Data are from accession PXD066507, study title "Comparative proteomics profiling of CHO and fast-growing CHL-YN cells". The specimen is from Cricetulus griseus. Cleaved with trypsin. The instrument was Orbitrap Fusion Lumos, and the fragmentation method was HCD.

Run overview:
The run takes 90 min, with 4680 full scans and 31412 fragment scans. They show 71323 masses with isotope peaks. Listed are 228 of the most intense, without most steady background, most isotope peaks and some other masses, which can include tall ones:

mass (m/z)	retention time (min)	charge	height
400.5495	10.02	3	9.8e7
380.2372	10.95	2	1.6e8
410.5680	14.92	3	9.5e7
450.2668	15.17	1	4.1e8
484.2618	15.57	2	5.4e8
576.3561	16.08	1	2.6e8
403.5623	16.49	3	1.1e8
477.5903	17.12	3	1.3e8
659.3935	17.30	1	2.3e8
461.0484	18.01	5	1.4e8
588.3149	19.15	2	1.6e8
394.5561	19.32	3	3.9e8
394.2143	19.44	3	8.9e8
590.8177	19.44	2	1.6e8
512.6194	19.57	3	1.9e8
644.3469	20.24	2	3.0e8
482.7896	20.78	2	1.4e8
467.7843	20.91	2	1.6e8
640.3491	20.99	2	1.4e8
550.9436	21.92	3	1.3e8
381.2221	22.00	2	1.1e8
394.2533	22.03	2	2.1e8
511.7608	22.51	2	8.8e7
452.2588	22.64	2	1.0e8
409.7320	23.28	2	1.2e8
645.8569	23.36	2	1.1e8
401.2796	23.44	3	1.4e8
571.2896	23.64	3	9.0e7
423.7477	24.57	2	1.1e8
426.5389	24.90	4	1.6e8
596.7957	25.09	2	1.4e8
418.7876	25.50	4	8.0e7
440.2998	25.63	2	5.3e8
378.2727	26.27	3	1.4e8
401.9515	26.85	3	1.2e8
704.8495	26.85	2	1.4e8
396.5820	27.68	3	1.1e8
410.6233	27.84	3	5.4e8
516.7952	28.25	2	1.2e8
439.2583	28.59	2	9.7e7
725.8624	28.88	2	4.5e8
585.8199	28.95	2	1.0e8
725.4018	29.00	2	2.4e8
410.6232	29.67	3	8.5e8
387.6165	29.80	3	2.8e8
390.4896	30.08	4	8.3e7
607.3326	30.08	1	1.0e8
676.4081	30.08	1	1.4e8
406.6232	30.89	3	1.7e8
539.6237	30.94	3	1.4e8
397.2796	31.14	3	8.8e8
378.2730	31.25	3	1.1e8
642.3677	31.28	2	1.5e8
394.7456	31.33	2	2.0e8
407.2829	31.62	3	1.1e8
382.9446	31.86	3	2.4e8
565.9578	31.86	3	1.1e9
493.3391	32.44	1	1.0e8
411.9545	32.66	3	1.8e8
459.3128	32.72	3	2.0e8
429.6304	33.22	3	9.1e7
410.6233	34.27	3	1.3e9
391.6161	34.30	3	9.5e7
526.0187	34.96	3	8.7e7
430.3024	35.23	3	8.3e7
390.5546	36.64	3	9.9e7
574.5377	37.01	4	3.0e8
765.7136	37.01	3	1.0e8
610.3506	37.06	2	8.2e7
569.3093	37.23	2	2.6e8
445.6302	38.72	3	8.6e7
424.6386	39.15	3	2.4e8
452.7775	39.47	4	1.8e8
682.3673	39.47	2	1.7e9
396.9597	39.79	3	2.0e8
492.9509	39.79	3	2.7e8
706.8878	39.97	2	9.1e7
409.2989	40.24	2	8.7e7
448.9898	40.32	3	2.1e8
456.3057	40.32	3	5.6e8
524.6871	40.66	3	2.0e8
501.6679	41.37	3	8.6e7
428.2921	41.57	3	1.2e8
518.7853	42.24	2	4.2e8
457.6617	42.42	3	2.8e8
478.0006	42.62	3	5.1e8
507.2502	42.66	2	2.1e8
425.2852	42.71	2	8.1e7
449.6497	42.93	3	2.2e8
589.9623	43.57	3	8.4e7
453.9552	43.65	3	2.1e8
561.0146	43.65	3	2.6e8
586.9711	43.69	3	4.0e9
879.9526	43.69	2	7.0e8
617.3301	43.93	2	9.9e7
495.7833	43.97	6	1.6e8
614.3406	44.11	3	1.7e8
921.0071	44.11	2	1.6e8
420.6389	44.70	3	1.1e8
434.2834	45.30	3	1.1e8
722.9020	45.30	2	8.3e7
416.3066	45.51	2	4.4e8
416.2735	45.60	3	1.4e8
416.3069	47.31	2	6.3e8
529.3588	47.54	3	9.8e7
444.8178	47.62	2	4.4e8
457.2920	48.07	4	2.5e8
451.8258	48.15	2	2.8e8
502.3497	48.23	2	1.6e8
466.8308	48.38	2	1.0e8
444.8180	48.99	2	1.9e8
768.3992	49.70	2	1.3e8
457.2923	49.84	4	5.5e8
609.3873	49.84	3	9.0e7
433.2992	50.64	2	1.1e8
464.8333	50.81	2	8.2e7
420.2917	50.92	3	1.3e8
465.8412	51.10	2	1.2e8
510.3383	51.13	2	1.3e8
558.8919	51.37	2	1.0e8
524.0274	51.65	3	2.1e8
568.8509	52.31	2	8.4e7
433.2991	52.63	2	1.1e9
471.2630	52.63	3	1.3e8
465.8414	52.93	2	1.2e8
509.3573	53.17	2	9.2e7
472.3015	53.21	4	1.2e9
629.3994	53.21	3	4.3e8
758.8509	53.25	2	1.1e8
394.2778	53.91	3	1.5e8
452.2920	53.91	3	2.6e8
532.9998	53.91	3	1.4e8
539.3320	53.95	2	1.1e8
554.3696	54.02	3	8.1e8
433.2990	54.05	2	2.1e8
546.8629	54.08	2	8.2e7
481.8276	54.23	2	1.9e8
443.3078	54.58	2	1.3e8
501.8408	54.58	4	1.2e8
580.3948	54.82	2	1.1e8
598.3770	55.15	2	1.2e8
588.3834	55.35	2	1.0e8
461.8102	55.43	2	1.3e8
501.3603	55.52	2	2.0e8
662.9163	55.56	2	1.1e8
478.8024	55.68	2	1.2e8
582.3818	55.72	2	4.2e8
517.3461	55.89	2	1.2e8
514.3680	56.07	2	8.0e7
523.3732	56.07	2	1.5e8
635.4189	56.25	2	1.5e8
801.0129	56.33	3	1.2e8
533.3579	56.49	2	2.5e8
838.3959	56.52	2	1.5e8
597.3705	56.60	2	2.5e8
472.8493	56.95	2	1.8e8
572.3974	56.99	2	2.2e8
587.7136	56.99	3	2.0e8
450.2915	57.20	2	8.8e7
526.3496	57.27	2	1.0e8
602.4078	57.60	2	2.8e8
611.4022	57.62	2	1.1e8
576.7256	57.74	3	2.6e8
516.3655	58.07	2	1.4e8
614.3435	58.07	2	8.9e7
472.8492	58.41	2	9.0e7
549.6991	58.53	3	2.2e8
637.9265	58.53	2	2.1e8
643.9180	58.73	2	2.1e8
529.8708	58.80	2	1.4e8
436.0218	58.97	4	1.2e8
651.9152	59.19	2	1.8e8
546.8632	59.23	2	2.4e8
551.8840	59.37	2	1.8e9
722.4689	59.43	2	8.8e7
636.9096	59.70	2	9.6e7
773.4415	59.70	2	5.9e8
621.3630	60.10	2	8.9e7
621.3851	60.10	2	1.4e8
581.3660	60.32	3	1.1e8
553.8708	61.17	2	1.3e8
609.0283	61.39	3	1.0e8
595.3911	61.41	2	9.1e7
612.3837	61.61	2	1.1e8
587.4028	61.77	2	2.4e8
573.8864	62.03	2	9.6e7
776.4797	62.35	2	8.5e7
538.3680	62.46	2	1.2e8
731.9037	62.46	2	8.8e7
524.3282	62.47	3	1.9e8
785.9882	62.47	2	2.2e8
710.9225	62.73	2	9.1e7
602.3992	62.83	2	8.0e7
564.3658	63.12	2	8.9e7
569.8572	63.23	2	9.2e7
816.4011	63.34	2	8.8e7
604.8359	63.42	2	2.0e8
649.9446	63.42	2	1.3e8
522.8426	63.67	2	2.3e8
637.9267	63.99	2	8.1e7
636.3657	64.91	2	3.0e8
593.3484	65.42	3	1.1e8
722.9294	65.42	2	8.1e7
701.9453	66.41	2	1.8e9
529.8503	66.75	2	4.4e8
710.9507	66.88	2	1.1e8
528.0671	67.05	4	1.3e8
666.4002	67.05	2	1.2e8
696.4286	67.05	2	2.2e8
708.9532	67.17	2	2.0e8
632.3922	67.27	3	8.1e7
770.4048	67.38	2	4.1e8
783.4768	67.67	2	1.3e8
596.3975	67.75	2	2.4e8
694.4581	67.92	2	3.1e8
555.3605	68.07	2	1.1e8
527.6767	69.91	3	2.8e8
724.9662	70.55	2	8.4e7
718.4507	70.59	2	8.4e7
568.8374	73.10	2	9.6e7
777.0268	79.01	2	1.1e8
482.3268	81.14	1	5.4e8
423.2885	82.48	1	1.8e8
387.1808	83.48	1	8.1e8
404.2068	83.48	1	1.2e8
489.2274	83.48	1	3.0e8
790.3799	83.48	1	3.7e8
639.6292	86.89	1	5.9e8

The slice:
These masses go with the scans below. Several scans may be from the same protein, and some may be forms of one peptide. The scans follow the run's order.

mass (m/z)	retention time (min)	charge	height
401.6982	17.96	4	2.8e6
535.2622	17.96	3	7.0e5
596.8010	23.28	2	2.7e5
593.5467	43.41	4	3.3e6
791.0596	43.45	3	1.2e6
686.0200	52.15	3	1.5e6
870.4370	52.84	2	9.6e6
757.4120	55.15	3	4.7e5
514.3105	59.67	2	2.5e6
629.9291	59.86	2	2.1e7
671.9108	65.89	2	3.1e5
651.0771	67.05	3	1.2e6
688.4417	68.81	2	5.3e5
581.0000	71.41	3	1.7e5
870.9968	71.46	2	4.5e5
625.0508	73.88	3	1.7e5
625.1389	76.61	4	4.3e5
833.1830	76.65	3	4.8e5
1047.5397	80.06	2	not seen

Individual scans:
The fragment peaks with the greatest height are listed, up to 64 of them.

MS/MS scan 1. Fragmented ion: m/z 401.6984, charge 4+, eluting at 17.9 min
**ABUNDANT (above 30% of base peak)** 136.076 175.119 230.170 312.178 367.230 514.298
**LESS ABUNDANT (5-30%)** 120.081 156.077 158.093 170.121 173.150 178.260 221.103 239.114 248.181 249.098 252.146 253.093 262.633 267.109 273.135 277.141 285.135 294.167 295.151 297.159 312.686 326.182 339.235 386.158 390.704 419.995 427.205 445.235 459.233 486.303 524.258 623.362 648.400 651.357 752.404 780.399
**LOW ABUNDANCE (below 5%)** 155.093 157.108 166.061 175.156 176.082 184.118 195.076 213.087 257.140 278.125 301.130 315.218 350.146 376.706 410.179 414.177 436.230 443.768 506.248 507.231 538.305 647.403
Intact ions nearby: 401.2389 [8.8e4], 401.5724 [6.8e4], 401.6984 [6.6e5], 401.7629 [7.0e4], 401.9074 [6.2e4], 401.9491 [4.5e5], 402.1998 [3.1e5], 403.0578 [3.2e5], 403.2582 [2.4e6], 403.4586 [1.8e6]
Putative peptide: (tmt)-HFHEHYPDHR (99%)
Explained peaks:
mz,ion
120.081,imm F
136.076,imm Y
157.108,y(1)-H2O
158.093,y(1)-NH3
175.119,y(1)
184.118,b(1)²⁺
213.087,internal PD
230.170,intact tag
239.114,internal HE-CO
249.098,internal HE-H2O
253.093,internal DH
257.140,internal FH-CO
262.633,y(4)²⁺
267.109,internal HE
273.135,internal HY-CO
285.135,internal FH
294.167,y(2)-H2O
295.151,y(2)-NH3
301.130,internal HY
312.178,y(2)
326.182,b(3)²⁺
339.235,a(1)
350.146,internal PDH
367.230,b(1)
390.704,b(4)²⁺
410.179,y(3)-NH3
414.177,internal FHE
427.205,y(3)
459.233,b(5)²⁺
486.303,a(2)
506.248,y(4)-H2O
507.231,y(4)-NH3
514.298,b(2)
524.258,y(4)
623.362,a(3)
651.357,b(3)
752.404,a(4)
780.399,b(4)

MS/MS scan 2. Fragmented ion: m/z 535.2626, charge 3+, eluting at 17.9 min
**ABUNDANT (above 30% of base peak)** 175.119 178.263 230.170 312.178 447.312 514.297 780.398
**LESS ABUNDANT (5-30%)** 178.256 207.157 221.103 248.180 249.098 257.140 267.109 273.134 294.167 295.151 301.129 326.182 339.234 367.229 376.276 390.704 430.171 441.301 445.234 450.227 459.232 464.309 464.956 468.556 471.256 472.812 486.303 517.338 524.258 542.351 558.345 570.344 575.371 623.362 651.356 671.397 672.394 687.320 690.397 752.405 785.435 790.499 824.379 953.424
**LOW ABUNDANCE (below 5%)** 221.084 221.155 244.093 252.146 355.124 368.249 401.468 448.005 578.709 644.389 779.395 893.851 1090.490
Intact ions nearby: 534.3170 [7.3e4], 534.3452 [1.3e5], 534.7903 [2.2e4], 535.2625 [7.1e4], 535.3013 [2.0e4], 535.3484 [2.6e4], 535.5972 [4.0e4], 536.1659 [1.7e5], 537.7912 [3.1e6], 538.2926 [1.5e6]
The same neutral mass as scan 1, in a different charge state and at about the same time. Shared peaks include that scan's b(3), b(3)²⁺, b(4), b(4)²⁺, b(5)²⁺, y(1), y(2) and y(4).
Putative peptide: (tmt)-HFHEHYPDHR (99%)
Explained peaks:
mz,ion
175.119,y(1)
230.170,intact tag
249.098,internal HE-H2O
267.109,internal HE
273.134,internal HY-CO
294.167,y(2)-H2O
295.151,y(2)-NH3
301.129,internal HY
312.178,y(2)
326.182,b(3)²⁺
339.234,a(1)
367.229,b(1)
390.704,b(4)²⁺
430.171,internal EHY
450.227,b(5)-H2O²⁺
459.232,b(5)²⁺
486.303,a(2)
514.297,b(2)
524.258,y(4)
623.362,a(3)
651.356,b(3)
687.320,y(5)
752.405,a(4)
780.398,b(4)
824.379,y(6)
953.424,y(7)
1090.490,y(8)

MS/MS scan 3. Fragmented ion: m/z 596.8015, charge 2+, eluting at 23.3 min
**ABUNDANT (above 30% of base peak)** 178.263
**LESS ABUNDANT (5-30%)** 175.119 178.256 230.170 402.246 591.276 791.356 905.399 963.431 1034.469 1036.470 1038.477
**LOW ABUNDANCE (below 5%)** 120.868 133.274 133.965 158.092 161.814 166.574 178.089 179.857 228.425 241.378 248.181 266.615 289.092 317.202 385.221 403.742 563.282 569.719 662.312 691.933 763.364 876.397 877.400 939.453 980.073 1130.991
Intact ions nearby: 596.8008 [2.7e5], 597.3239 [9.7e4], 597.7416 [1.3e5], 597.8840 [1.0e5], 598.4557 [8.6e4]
Putative peptide: (tmt)-SNC(cam)AENIR (99%)
Explained peaks:
mz,ion
158.092,y(1)-NH3
175.119,y(1)
230.170,intact tag
317.202,b(1)
385.221,y(3)-NH3
402.246,y(3)
563.282,a(3)
591.276,b(3)
662.312,b(4)
763.364,a(5)
791.356,b(5)
876.397,y(7)
877.400,a(6)
905.399,b(6)

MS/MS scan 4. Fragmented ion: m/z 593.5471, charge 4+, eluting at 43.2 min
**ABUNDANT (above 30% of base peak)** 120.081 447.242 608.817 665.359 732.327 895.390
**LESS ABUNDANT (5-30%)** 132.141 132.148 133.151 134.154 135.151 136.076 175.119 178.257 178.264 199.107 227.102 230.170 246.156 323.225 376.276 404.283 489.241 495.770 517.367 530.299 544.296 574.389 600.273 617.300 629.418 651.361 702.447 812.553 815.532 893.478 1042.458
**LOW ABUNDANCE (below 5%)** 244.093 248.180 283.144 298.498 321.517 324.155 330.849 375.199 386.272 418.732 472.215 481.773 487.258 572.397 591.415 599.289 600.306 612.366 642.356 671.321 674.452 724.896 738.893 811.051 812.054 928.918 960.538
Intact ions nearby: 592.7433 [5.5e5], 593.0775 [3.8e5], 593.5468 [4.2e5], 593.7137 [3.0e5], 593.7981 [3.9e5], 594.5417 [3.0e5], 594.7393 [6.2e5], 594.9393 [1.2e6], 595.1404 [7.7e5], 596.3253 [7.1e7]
Putative peptide: (tmt)-RPEHSGPPELFYDQNEAR (99%)
Explained peaks:
mz,ion
120.081,imm F
136.076,imm Y
175.119,y(1)
199.107,internal PE-CO
227.102,internal PE
230.170,intact tag
244.093,internal DQ
246.156,y(2)
298.498,b(6)³⁺
324.155,internal PPE
330.849,b(7)³⁺
375.199,y(3)
386.272,b(1)
418.732,b(5)²⁺
447.242,b(6)²⁺
472.215,y(4)-NH3
487.258,b(7)-NH3²⁺
489.241,y(4)
495.770,b(7)²⁺
544.296,b(8)²⁺
599.289,y(5)-H2O
600.273,y(5)-NH3
600.306,b(9)-NH3²⁺
608.817,b(9)²⁺
612.366,b(3)
617.300,y(5)
665.359,b(10)²⁺
732.327,y(6)
738.893,b(11)²⁺
893.478,b(6)
895.390,y(7)
1042.458,y(8)

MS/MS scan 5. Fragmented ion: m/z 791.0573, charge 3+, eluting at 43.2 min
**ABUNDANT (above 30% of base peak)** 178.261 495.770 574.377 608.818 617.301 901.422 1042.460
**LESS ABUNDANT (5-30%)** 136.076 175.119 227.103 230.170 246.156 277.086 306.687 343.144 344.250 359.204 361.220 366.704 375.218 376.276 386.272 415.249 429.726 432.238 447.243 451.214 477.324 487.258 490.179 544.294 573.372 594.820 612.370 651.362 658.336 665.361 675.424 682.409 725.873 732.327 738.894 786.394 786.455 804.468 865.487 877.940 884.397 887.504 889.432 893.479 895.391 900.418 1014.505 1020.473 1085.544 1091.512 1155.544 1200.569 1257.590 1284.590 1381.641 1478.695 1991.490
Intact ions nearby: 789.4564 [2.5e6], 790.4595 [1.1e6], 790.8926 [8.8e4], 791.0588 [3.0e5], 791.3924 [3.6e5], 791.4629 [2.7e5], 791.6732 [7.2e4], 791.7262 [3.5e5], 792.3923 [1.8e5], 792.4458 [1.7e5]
Same neutral mass as scan 4, in a different charge state and at about the same time. Recurring here: that scan's b(10)²⁺, b(11)²⁺, y(1), y(2), y(5), y(6), y(7) and y(8).
Putative peptide: (tmt)-RPEHSGPPELFYDQNEAR (99%)
Explained peaks:
mz,ion
136.076,imm Y
175.119,y(1)
230.170,intact tag
246.156,y(2)
306.687,b(3)²⁺
366.704,b(4)-NH3²⁺
375.218,b(4)²⁺
386.272,b(1)
447.243,b(6)²⁺
487.258,b(7)-NH3²⁺
495.770,b(7)²⁺
544.294,b(8)²⁺
608.818,b(9)²⁺
612.370,b(3)
617.301,y(5)
665.361,b(10)²⁺
732.327,y(6)
738.894,b(11)²⁺
865.487,a(6)
877.940,b(13)²⁺
893.479,b(6)
895.391,y(7)
1042.460,y(8)
1155.544,y(9)
1284.590,y(10)
1381.641,y(11)
1478.695,y(12)

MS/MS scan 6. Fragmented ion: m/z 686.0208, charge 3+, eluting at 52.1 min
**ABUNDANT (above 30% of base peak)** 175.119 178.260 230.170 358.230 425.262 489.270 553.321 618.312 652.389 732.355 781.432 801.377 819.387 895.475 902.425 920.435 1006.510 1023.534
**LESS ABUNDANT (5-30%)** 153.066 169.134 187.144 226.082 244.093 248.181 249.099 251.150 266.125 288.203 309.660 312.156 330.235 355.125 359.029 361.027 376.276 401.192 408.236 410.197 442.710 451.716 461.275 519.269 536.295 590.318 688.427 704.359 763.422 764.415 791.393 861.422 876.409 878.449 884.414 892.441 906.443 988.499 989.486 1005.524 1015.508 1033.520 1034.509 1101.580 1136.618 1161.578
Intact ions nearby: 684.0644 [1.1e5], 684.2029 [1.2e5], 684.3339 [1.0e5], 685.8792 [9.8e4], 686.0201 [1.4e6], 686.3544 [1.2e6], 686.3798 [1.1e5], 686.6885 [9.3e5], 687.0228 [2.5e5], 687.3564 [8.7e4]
Putative peptide: (tmt)-QMENSTLQNEVQHLR (99%)
Explained peaks:
mz,ion
175.119,y(1)
226.082,internal EN-H2O
230.170,intact tag
244.093,internal EN
251.150,internal HL
266.125,internal QH
288.203,y(2)
330.235,a(1)
358.230,b(1)
408.236,y(3)-NH3
425.262,y(3)
461.275,a(2)
489.270,b(2)
536.295,y(4)-NH3
553.321,y(4)
590.318,a(3)
618.312,b(3)
652.389,y(5)
704.359,a(4)
732.355,b(4)
763.422,y(6)-H2O
781.432,y(6)
791.393,a(5)
801.377,b(5)-H2O
819.387,b(5)
876.409,b(13)-NH3²⁺
878.449,y(7)-NH3
892.441,a(6)
895.475,y(7)
902.425,b(6)-H2O
920.435,b(6)
1005.524,y(8)-H2O
1006.510,y(8)-NH3
1015.508,b(7)-H2O
1023.534,y(8)
1033.520,b(7)
1136.618,y(9)
1161.578,b(8)

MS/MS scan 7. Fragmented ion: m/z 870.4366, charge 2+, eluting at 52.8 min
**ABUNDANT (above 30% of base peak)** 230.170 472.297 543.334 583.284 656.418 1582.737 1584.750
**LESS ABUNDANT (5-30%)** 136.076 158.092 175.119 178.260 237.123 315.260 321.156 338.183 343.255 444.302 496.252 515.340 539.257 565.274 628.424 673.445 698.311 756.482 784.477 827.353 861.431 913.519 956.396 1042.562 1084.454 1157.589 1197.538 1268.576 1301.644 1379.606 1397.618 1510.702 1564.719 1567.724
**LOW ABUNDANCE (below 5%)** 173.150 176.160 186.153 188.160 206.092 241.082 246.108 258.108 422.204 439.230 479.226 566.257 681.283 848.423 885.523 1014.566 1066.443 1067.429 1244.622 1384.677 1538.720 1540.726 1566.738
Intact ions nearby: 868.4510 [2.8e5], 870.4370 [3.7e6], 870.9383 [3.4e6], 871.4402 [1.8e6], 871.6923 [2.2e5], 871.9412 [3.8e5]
Putative peptide: (tmt)-LEALQEEDSGTYR (99%)
Explained peaks:
mz,ion
136.076,imm Y
158.092,y(1)-NH3
175.119,y(1)
230.170,intact tag
246.108,internal SGT
258.108,internal QE
315.260,a(1)
321.156,y(2)-NH3
338.183,y(2)
343.255,b(1)
422.204,y(3)-NH3
439.230,y(3)
444.302,a(2)
472.297,b(2)
479.226,y(4)-NH3
496.252,y(4)
515.340,a(3)
543.334,b(3)
565.274,y(5)-H2O
566.257,y(5)-NH3
583.284,y(5)
628.424,a(4)
656.418,b(4)
681.283,y(6)-NH3
698.311,y(6)
756.482,a(5)
784.477,b(5)
827.353,y(7)
861.431,precursor-H2O²⁺
885.523,a(6)
913.519,b(6)
956.396,y(8)
1014.566,a(7)
1042.562,b(7)
1066.443,y(9)-H2O
1067.429,y(9)-NH3
1084.454,y(9)
1157.589,b(8)
1197.538,y(10)
1244.622,b(9)
1268.576,y(11)
1301.644,b(10)
1379.606,y(12)-H2O
1384.677,b(11)-H2O
1397.618,y(12)

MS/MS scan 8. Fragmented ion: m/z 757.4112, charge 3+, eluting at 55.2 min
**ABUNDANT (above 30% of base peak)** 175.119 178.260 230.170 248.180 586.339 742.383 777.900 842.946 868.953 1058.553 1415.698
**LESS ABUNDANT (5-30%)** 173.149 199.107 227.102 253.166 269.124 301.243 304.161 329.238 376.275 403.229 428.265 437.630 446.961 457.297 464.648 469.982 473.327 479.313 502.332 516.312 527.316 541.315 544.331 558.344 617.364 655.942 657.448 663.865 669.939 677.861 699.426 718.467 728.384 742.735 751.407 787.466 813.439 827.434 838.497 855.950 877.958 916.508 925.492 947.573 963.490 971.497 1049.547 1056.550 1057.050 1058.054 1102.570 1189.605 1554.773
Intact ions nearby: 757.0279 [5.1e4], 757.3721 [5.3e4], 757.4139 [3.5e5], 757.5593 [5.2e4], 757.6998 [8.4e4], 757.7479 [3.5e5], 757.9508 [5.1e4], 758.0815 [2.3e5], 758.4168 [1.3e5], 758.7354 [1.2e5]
Putative peptide: (tmt)-VQELRPESGEEAVTLVER (99%)
Explained peaks:
mz,ion
175.119,y(1)
199.107,internal PE-CO
227.102,internal PE
230.170,intact tag
301.243,a(1)
304.161,y(2)
329.238,b(1)
403.229,y(3)
428.265,b(5)²⁺
457.297,b(2)
516.312,y(4)
541.315,b(7)²⁺
558.344,a(3)
586.339,b(3)
617.364,y(5)
677.861,b(10)²⁺
699.426,b(4)
742.383,b(11)²⁺
751.407,precursor-H2O³⁺
777.900,b(12)²⁺
787.466,y(7)
827.434,b(13)²⁺
838.497,b(5)-NH3
842.946,y(15)²⁺
868.953,b(14)-H2O²⁺
877.958,b(14)²⁺
916.508,y(8)
925.492,b(15)-H2O²⁺
971.497,y(17)²⁺
1102.570,y(10)
1189.605,y(11)
1415.698,y(13)

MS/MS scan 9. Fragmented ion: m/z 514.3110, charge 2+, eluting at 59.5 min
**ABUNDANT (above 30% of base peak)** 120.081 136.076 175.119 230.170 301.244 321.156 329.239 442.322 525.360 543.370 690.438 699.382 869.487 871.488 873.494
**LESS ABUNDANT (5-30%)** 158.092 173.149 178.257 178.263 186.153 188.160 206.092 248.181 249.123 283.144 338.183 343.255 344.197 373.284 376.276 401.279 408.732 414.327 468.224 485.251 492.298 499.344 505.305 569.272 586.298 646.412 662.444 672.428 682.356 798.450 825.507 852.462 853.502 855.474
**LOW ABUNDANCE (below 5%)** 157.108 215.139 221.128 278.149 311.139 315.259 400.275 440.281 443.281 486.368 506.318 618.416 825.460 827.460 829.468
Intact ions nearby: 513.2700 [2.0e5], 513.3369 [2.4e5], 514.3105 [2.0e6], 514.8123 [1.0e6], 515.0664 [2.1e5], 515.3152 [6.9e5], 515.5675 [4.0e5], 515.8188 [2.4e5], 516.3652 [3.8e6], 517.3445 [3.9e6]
Putative peptide: unknown

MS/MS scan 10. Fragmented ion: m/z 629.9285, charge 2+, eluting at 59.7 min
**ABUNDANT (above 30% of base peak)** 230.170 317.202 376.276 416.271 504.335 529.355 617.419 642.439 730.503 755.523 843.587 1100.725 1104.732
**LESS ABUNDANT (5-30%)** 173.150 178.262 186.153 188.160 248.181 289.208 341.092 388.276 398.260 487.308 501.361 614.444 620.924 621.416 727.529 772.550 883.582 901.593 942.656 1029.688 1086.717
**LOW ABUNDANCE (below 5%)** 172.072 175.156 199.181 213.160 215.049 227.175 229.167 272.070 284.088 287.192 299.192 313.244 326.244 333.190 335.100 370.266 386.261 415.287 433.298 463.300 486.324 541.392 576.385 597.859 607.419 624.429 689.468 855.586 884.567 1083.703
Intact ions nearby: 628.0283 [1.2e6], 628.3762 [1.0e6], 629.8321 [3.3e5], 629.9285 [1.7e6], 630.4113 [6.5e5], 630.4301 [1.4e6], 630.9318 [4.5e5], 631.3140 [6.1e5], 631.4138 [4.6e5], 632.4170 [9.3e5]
Putative peptide: (tmt)-SVLLLQK(tmt) (99%)
Explained peaks:
mz,ion
199.181,internal LL-CO
213.160,internal VL
227.175,internal LL
230.170,intact tag
289.208,a(1)
317.202,b(1)
326.244,internal VLL
376.276,y(1)
388.276,a(2)
398.260,b(2)-H2O
416.271,b(2)
486.324,y(2)-H2O
487.308,y(2)-NH3
501.361,a(3)
504.335,y(2)
529.355,b(3)
614.444,a(4)
617.419,y(3)
620.924,precursor-H2O²⁺
621.416,precursor-NH3²⁺
624.429,b(4)-H2O
642.439,b(4)
727.529,a(5)
730.503,y(4)
755.523,b(5)
843.587,y(5)
855.586,a(6)
883.582,b(6)
942.656,y(6)

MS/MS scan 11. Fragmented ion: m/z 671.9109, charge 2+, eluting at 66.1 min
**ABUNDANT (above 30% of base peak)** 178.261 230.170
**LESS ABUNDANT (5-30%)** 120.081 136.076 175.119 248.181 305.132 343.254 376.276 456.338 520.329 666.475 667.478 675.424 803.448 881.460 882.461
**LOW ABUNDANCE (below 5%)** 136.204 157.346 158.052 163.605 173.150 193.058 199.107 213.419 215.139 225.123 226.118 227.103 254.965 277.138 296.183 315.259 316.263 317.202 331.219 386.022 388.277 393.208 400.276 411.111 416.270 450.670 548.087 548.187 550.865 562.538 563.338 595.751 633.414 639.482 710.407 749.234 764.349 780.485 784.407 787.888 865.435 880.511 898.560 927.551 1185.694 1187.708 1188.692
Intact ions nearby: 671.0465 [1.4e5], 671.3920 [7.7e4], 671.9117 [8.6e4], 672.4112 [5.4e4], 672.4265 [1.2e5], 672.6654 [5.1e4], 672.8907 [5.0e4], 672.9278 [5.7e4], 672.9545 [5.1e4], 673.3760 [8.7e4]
Putative peptide: (tmt)-SVFFLGSK(tmt) (90%)
Explained peaks:
mz,ion
120.081,imm F
230.170,intact tag
317.202,b(1)
376.276,y(1)
388.277,a(2)
416.270,b(2)
520.329,y(3)
563.338,b(3)
633.414,y(4)
710.407,b(4)
780.485,y(5)
880.511,b(6)
927.551,y(6)

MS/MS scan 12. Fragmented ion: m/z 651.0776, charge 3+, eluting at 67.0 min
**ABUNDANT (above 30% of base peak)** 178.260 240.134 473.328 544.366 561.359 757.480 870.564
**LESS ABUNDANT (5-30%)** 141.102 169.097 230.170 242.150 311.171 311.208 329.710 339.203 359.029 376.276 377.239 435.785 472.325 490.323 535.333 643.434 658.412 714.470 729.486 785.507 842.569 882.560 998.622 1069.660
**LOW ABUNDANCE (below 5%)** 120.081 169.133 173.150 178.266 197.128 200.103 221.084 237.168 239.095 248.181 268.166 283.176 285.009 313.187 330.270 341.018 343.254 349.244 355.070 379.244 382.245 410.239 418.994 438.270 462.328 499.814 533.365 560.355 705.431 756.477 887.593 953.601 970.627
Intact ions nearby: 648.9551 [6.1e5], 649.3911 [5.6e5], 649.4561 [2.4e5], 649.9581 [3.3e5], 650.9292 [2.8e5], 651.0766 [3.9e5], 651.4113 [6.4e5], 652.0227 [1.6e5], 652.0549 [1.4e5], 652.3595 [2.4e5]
Putative peptide: (tmt)-FIAPVLQAPAAVAPK(tmt) (99%)
Explained peaks:
mz,ion
120.081,imm F
141.102,internal AP-CO
169.097,internal AP
169.133,internal PV-CO
197.128,internal PV
200.103,internal QA
230.170,intact tag
237.168,y(2)²⁺
240.134,internal APA
242.150,internal LQ
268.166,internal APV
311.171,internal APAA
313.187,internal LQA
339.203,internal PAAV
349.244,a(1)
376.276,y(1)
377.239,b(1)
410.239,internal LQAP
438.270,internal PVLQ
462.328,a(2)
473.328,y(2)
490.323,b(2)
533.365,a(3)
544.366,y(3)
561.359,b(3)
643.434,y(4)
658.412,b(4)
714.470,y(5)
729.486,a(5)
757.480,b(5)
785.507,y(6)
842.569,a(6)
870.564,b(6)
882.560,y(7)
953.601,y(8)
970.627,a(7)
998.622,b(7)
1069.660,b(8)

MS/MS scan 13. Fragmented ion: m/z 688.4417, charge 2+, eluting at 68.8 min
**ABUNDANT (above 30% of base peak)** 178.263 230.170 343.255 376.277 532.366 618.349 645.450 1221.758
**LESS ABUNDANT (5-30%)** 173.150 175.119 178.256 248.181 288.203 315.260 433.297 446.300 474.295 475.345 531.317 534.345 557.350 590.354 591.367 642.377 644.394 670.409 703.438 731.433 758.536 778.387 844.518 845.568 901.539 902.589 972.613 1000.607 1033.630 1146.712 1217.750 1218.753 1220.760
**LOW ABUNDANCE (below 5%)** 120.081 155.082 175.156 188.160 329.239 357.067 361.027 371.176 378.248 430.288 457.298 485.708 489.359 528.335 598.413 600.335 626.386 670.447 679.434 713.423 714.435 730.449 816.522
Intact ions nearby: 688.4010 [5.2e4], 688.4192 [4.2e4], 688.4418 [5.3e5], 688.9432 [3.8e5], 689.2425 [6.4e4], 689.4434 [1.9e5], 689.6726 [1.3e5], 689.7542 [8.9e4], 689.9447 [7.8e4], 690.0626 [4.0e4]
Putative peptide: (tmt)-LMGSILGVK(tmt) (99%)
Explained peaks:
mz,ion
230.170,intact tag
315.260,a(1)
343.255,b(1)
376.277,y(1)
446.300,a(2)
474.295,b(2)
475.345,y(2)
531.317,b(3)
532.366,y(3)
590.354,a(4)
600.335,b(4)-H2O
618.349,b(4)
645.450,y(4)
679.434,precursor-H2O²⁺
703.438,a(5)
713.423,b(5)-H2O
731.433,b(5)
758.536,y(5)
816.522,a(6)
844.518,b(6)
845.568,y(6)
901.539,b(7)
902.589,y(7)
972.613,a(8)
1000.607,b(8)
1033.630,y(8)

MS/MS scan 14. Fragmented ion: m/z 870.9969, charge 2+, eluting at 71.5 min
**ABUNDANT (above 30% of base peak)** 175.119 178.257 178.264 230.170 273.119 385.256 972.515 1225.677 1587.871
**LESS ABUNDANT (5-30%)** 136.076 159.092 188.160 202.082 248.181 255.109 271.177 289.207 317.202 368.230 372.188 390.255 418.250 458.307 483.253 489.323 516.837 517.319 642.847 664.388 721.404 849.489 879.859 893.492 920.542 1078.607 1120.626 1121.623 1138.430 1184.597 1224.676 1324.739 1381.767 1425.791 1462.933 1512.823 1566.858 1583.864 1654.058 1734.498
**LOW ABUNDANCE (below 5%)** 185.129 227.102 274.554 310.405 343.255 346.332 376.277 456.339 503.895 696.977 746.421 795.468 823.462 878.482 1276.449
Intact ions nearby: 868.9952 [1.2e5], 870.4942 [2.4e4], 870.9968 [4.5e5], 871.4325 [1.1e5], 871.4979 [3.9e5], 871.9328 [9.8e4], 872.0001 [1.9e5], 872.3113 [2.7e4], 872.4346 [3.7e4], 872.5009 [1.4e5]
Putative peptide: (tmt)-STVFGTALNYVALR (99%)
Explained peaks:
mz,ion
136.076,imm Y
175.119,y(1)
230.170,intact tag
271.177,y(2)-NH3
289.207,a(1)
317.202,b(1)
390.255,a(2)
418.250,b(2)
458.307,y(4)
489.323,a(3)
517.319,b(3)
664.388,b(4)
721.404,b(5)
893.492,b(7)
1120.626,b(9)
1224.676,y(11)
1566.858,b(13)

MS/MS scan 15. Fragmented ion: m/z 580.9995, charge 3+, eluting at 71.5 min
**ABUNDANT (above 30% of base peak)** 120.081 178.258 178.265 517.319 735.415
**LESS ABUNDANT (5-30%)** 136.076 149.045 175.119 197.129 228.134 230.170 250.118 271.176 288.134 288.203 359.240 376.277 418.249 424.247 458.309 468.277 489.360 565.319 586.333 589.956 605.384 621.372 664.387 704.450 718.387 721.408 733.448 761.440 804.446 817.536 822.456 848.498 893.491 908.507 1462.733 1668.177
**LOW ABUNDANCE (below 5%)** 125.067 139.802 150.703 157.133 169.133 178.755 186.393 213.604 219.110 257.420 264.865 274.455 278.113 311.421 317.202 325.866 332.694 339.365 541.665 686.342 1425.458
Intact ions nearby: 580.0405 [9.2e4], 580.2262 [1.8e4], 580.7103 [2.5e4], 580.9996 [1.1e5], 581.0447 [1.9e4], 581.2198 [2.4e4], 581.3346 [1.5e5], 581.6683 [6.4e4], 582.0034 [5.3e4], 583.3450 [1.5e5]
Same neutral mass as scan 14, in a different charge state and at about the same time. The peaks in common include that scan's b(1), b(2), b(3), b(4), b(5), b(7), y(1) and y(4).
Putative peptide: (tmt)-STVFGTALNYVALR (99%)
Explained peaks:
mz,ion
120.081,imm F
136.076,imm Y
175.119,y(1)
228.134,internal LN
230.170,intact tag
250.118,internal NY-CO
271.176,y(2)-NH3
278.113,internal NY
288.203,y(2)
317.202,b(1)
359.240,y(3)
418.249,b(2)
458.309,y(4)
517.319,b(3)
621.372,y(5)
664.387,b(4)
718.387,y(6)-NH3
721.408,b(5)
735.415,y(6)
804.446,b(6)-H2O
822.456,b(6)
848.498,y(7)
893.491,b(7)

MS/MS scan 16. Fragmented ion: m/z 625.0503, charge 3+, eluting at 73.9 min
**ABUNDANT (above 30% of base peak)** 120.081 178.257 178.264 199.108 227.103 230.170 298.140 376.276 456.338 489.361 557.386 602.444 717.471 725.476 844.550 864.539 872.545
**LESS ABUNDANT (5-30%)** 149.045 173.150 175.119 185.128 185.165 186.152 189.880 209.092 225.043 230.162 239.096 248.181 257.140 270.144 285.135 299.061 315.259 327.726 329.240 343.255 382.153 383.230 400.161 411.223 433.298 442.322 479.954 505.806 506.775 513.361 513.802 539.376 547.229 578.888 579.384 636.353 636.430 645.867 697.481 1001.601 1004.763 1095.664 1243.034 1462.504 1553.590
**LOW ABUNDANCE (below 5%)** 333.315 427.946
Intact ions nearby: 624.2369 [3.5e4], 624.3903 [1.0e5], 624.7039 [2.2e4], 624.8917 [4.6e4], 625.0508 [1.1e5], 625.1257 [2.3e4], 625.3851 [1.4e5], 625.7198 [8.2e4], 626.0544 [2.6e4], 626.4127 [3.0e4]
Putative peptide: (tmt)-LLTPAFHFDILK(tmt) (99%)
Explained peaks:
mz,ion
120.081,imm F
199.108,internal TP
230.170,intact tag
257.140,internal FH-CO
270.144,internal TPA
285.135,internal FH
315.259,a(1)
343.255,b(1)
376.276,y(1)
383.230,internal LTPA
400.161,internal HFD
456.338,b(2)
489.361,y(2)
539.376,b(3)-H2O
547.229,internal FHFD
557.386,b(3)
602.444,y(3)
636.353,b(9)²⁺
636.430,b(4)-H2O
697.481,a(5)
717.471,y(4)
725.476,b(5)
844.550,a(6)
864.539,y(5)
872.545,b(6)
1001.601,y(6)

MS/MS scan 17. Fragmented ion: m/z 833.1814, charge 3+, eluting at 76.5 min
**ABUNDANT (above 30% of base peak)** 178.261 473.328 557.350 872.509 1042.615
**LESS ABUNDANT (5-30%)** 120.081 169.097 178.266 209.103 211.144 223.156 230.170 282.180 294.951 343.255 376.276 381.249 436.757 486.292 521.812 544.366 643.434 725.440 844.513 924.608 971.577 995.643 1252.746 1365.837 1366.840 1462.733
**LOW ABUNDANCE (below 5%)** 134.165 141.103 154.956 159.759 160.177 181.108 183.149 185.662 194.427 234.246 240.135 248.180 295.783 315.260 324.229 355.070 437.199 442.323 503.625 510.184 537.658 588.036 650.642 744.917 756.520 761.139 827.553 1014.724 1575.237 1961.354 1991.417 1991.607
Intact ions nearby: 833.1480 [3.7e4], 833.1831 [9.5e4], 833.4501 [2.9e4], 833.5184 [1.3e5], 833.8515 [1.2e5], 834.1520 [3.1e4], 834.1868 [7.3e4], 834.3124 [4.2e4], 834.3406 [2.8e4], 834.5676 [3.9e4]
Putative peptide: (tmt)-LVDPAFVAPLLHAPALVAPK(tmt) (99%)
Explained peaks:
mz,ion
120.081,imm F
141.103,internal PA-CO
169.097,internal PA
181.108,internal HA-CO
183.149,internal PL-CO
209.103,internal HA
211.144,internal PL
230.170,intact tag
240.135,internal APA
282.180,internal APL
315.260,a(1)
324.229,internal PLL
343.255,b(1)
376.276,y(1)
381.249,internal VAPL
442.323,b(2)
473.328,y(2)
544.366,y(3)
557.350,b(3)
643.434,y(4)
725.440,b(5)
756.520,y(5)
827.553,y(6)
844.513,a(6)
872.509,b(6)
924.608,y(7)
971.577,b(7)
995.643,y(8)
1042.615,b(8)
1252.746,b(10)
1365.837,b(11)
1366.840,b(11)+i

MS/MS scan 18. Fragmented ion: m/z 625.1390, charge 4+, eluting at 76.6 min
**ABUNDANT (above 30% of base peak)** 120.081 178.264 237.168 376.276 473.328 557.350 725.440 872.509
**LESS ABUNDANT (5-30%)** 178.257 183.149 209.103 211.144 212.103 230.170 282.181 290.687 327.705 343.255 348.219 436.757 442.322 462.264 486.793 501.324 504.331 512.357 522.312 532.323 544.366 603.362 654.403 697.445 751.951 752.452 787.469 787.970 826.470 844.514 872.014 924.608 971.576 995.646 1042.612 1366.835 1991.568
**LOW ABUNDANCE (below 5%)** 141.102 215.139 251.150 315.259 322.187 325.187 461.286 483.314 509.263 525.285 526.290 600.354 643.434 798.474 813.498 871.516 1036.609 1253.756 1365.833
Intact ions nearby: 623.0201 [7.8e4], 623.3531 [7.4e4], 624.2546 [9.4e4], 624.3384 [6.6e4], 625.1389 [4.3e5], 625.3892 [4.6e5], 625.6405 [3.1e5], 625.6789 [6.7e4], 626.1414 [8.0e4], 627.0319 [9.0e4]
The same neutral mass as scan 17, at another charge and at about the same time. Recurring here: scan 17's b(8), b(11), y(1), y(2), y(3), y(4), y(7) and y(8).
Putative peptide: (tmt)-LVDPAFVAPLLHAPALVAPK(tmt) (99%)
Explained peaks:
mz,ion
120.081,imm F
183.149,internal PL-CO
209.103,internal HA
211.144,internal PL
230.170,intact tag
237.168,y(2)²⁺
251.150,internal LH
282.181,internal APL
315.259,a(1)
322.187,internal LHA
343.255,b(1)
376.276,y(1)
442.322,b(2)
461.286,internal PLLH
473.328,y(2)
532.323,internal PLLHA
544.366,y(3)
557.350,b(3)
643.434,y(4)
654.403,b(4)
697.445,a(5)
725.440,b(5)
751.951,b(12)²⁺
752.452,b(12)²⁺+i
787.469,b(13)²⁺
844.514,a(6)
871.516,b(15)²⁺
872.014,b(15)²⁺+i
872.509,b(6)
924.608,y(7)
971.576,b(7)
995.646,y(8)
1042.612,b(8)
1365.833,b(11)

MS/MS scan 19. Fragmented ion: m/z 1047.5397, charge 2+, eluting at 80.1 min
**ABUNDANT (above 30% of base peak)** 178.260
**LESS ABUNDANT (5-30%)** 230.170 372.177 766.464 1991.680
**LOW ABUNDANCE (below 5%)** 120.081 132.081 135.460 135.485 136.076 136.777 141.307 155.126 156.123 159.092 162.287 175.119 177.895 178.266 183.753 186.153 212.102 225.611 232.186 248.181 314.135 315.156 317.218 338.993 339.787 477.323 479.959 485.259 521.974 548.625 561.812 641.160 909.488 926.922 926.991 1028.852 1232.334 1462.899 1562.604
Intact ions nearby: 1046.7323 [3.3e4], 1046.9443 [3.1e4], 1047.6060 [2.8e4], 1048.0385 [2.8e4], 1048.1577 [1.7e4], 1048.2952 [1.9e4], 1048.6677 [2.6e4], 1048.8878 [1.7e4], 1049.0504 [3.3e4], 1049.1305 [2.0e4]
Putative peptide: no reliable match

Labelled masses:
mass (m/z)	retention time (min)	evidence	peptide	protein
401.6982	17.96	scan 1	(tmt)-HFHEHYPDHR	Lss
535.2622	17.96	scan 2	(tmt)-HFHEHYPDHR	Lss
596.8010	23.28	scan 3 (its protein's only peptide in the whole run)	(tmt)-SNC(cam)AENIR	Znf407 (rests on one peptide)
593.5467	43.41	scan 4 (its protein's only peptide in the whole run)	(tmt)-RPEHSGPPELFYDQNEAR	18S rRNA (guanine-N(7))-methyltransferase (G3HA07) (rests on one peptide)
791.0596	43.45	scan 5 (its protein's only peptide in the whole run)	(tmt)-RPEHSGPPELFYDQNEAR	18S rRNA (guanine-N(7))-methyltransferase (G3HA07) (rests on one peptide)
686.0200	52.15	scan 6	(tmt)-QMENSTLQNEVQHLR	Trip11
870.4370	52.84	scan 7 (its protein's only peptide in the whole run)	(tmt)-LEALQEEDSGTYR	V-set and immunoglobulin domain-containing protein 2 (G3IJI7) (rests on one peptide)
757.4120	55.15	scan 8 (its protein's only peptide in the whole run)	(tmt)-VQELRPESGEEAVTLVER	Znf263 (rests on one peptide)
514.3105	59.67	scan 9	unknown	-
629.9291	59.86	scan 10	(tmt)-SVLLLQK(tmt)	Lss
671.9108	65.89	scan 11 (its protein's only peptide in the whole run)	(tmt)-SVFFLGSK(tmt)	Dync2li1 (rests on one peptide)
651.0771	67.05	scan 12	(tmt)-FIAPVLQAPAAVAPK(tmt)	a variant or close relative of Leukotriene-B(4) omega-hydroxylase 1-like isoform 1 (A0A061I208)
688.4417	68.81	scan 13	(tmt)-LMGSILGVK(tmt)	Trip11
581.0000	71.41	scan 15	(tmt)-STVFGTALNYVALR	Lss
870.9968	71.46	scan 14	(tmt)-STVFGTALNYVALR	Lss
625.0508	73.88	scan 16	(tmt)-LLTPAFHFDILK(tmt)	Leukotriene-B(4) omega-hydroxylase 1-like isoform 1 (A0A061I208)
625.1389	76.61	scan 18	(tmt)-LVDPAFVAPLLHAPALVAPK(tmt)	Leukotriene-B(4) omega-hydroxylase 1-like isoform 1 (A0A061I208)
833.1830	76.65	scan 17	(tmt)-LVDPAFVAPLLHAPALVAPK(tmt)	Leukotriene-B(4) omega-hydroxylase 1-like isoform 1 (A0A061I208)
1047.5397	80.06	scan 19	unknown	-

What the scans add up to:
- Scans 1, 2, 10, 14 and 15: 3 peptides of Terpene cyclase/mutase family member (Lss, G3H8Y0). These scans cover residues 151-164, 465-471 and 545-554 of its 734 residues.
- Scans 6 and 13: 2 peptides of Thyroid hormone receptor interactor 11 (Trip11, A0A8C2LRS5). These scans cover residues 1555-1569 and 1803-1811 of its 1977 residues.
- Scans 12, 16, 17 and 18: 3 peptides of Leukotriene-B(4) omega-hydroxylase 1-like isoform 1 (H671_5g15146, A0A061I208) or of its close relatives.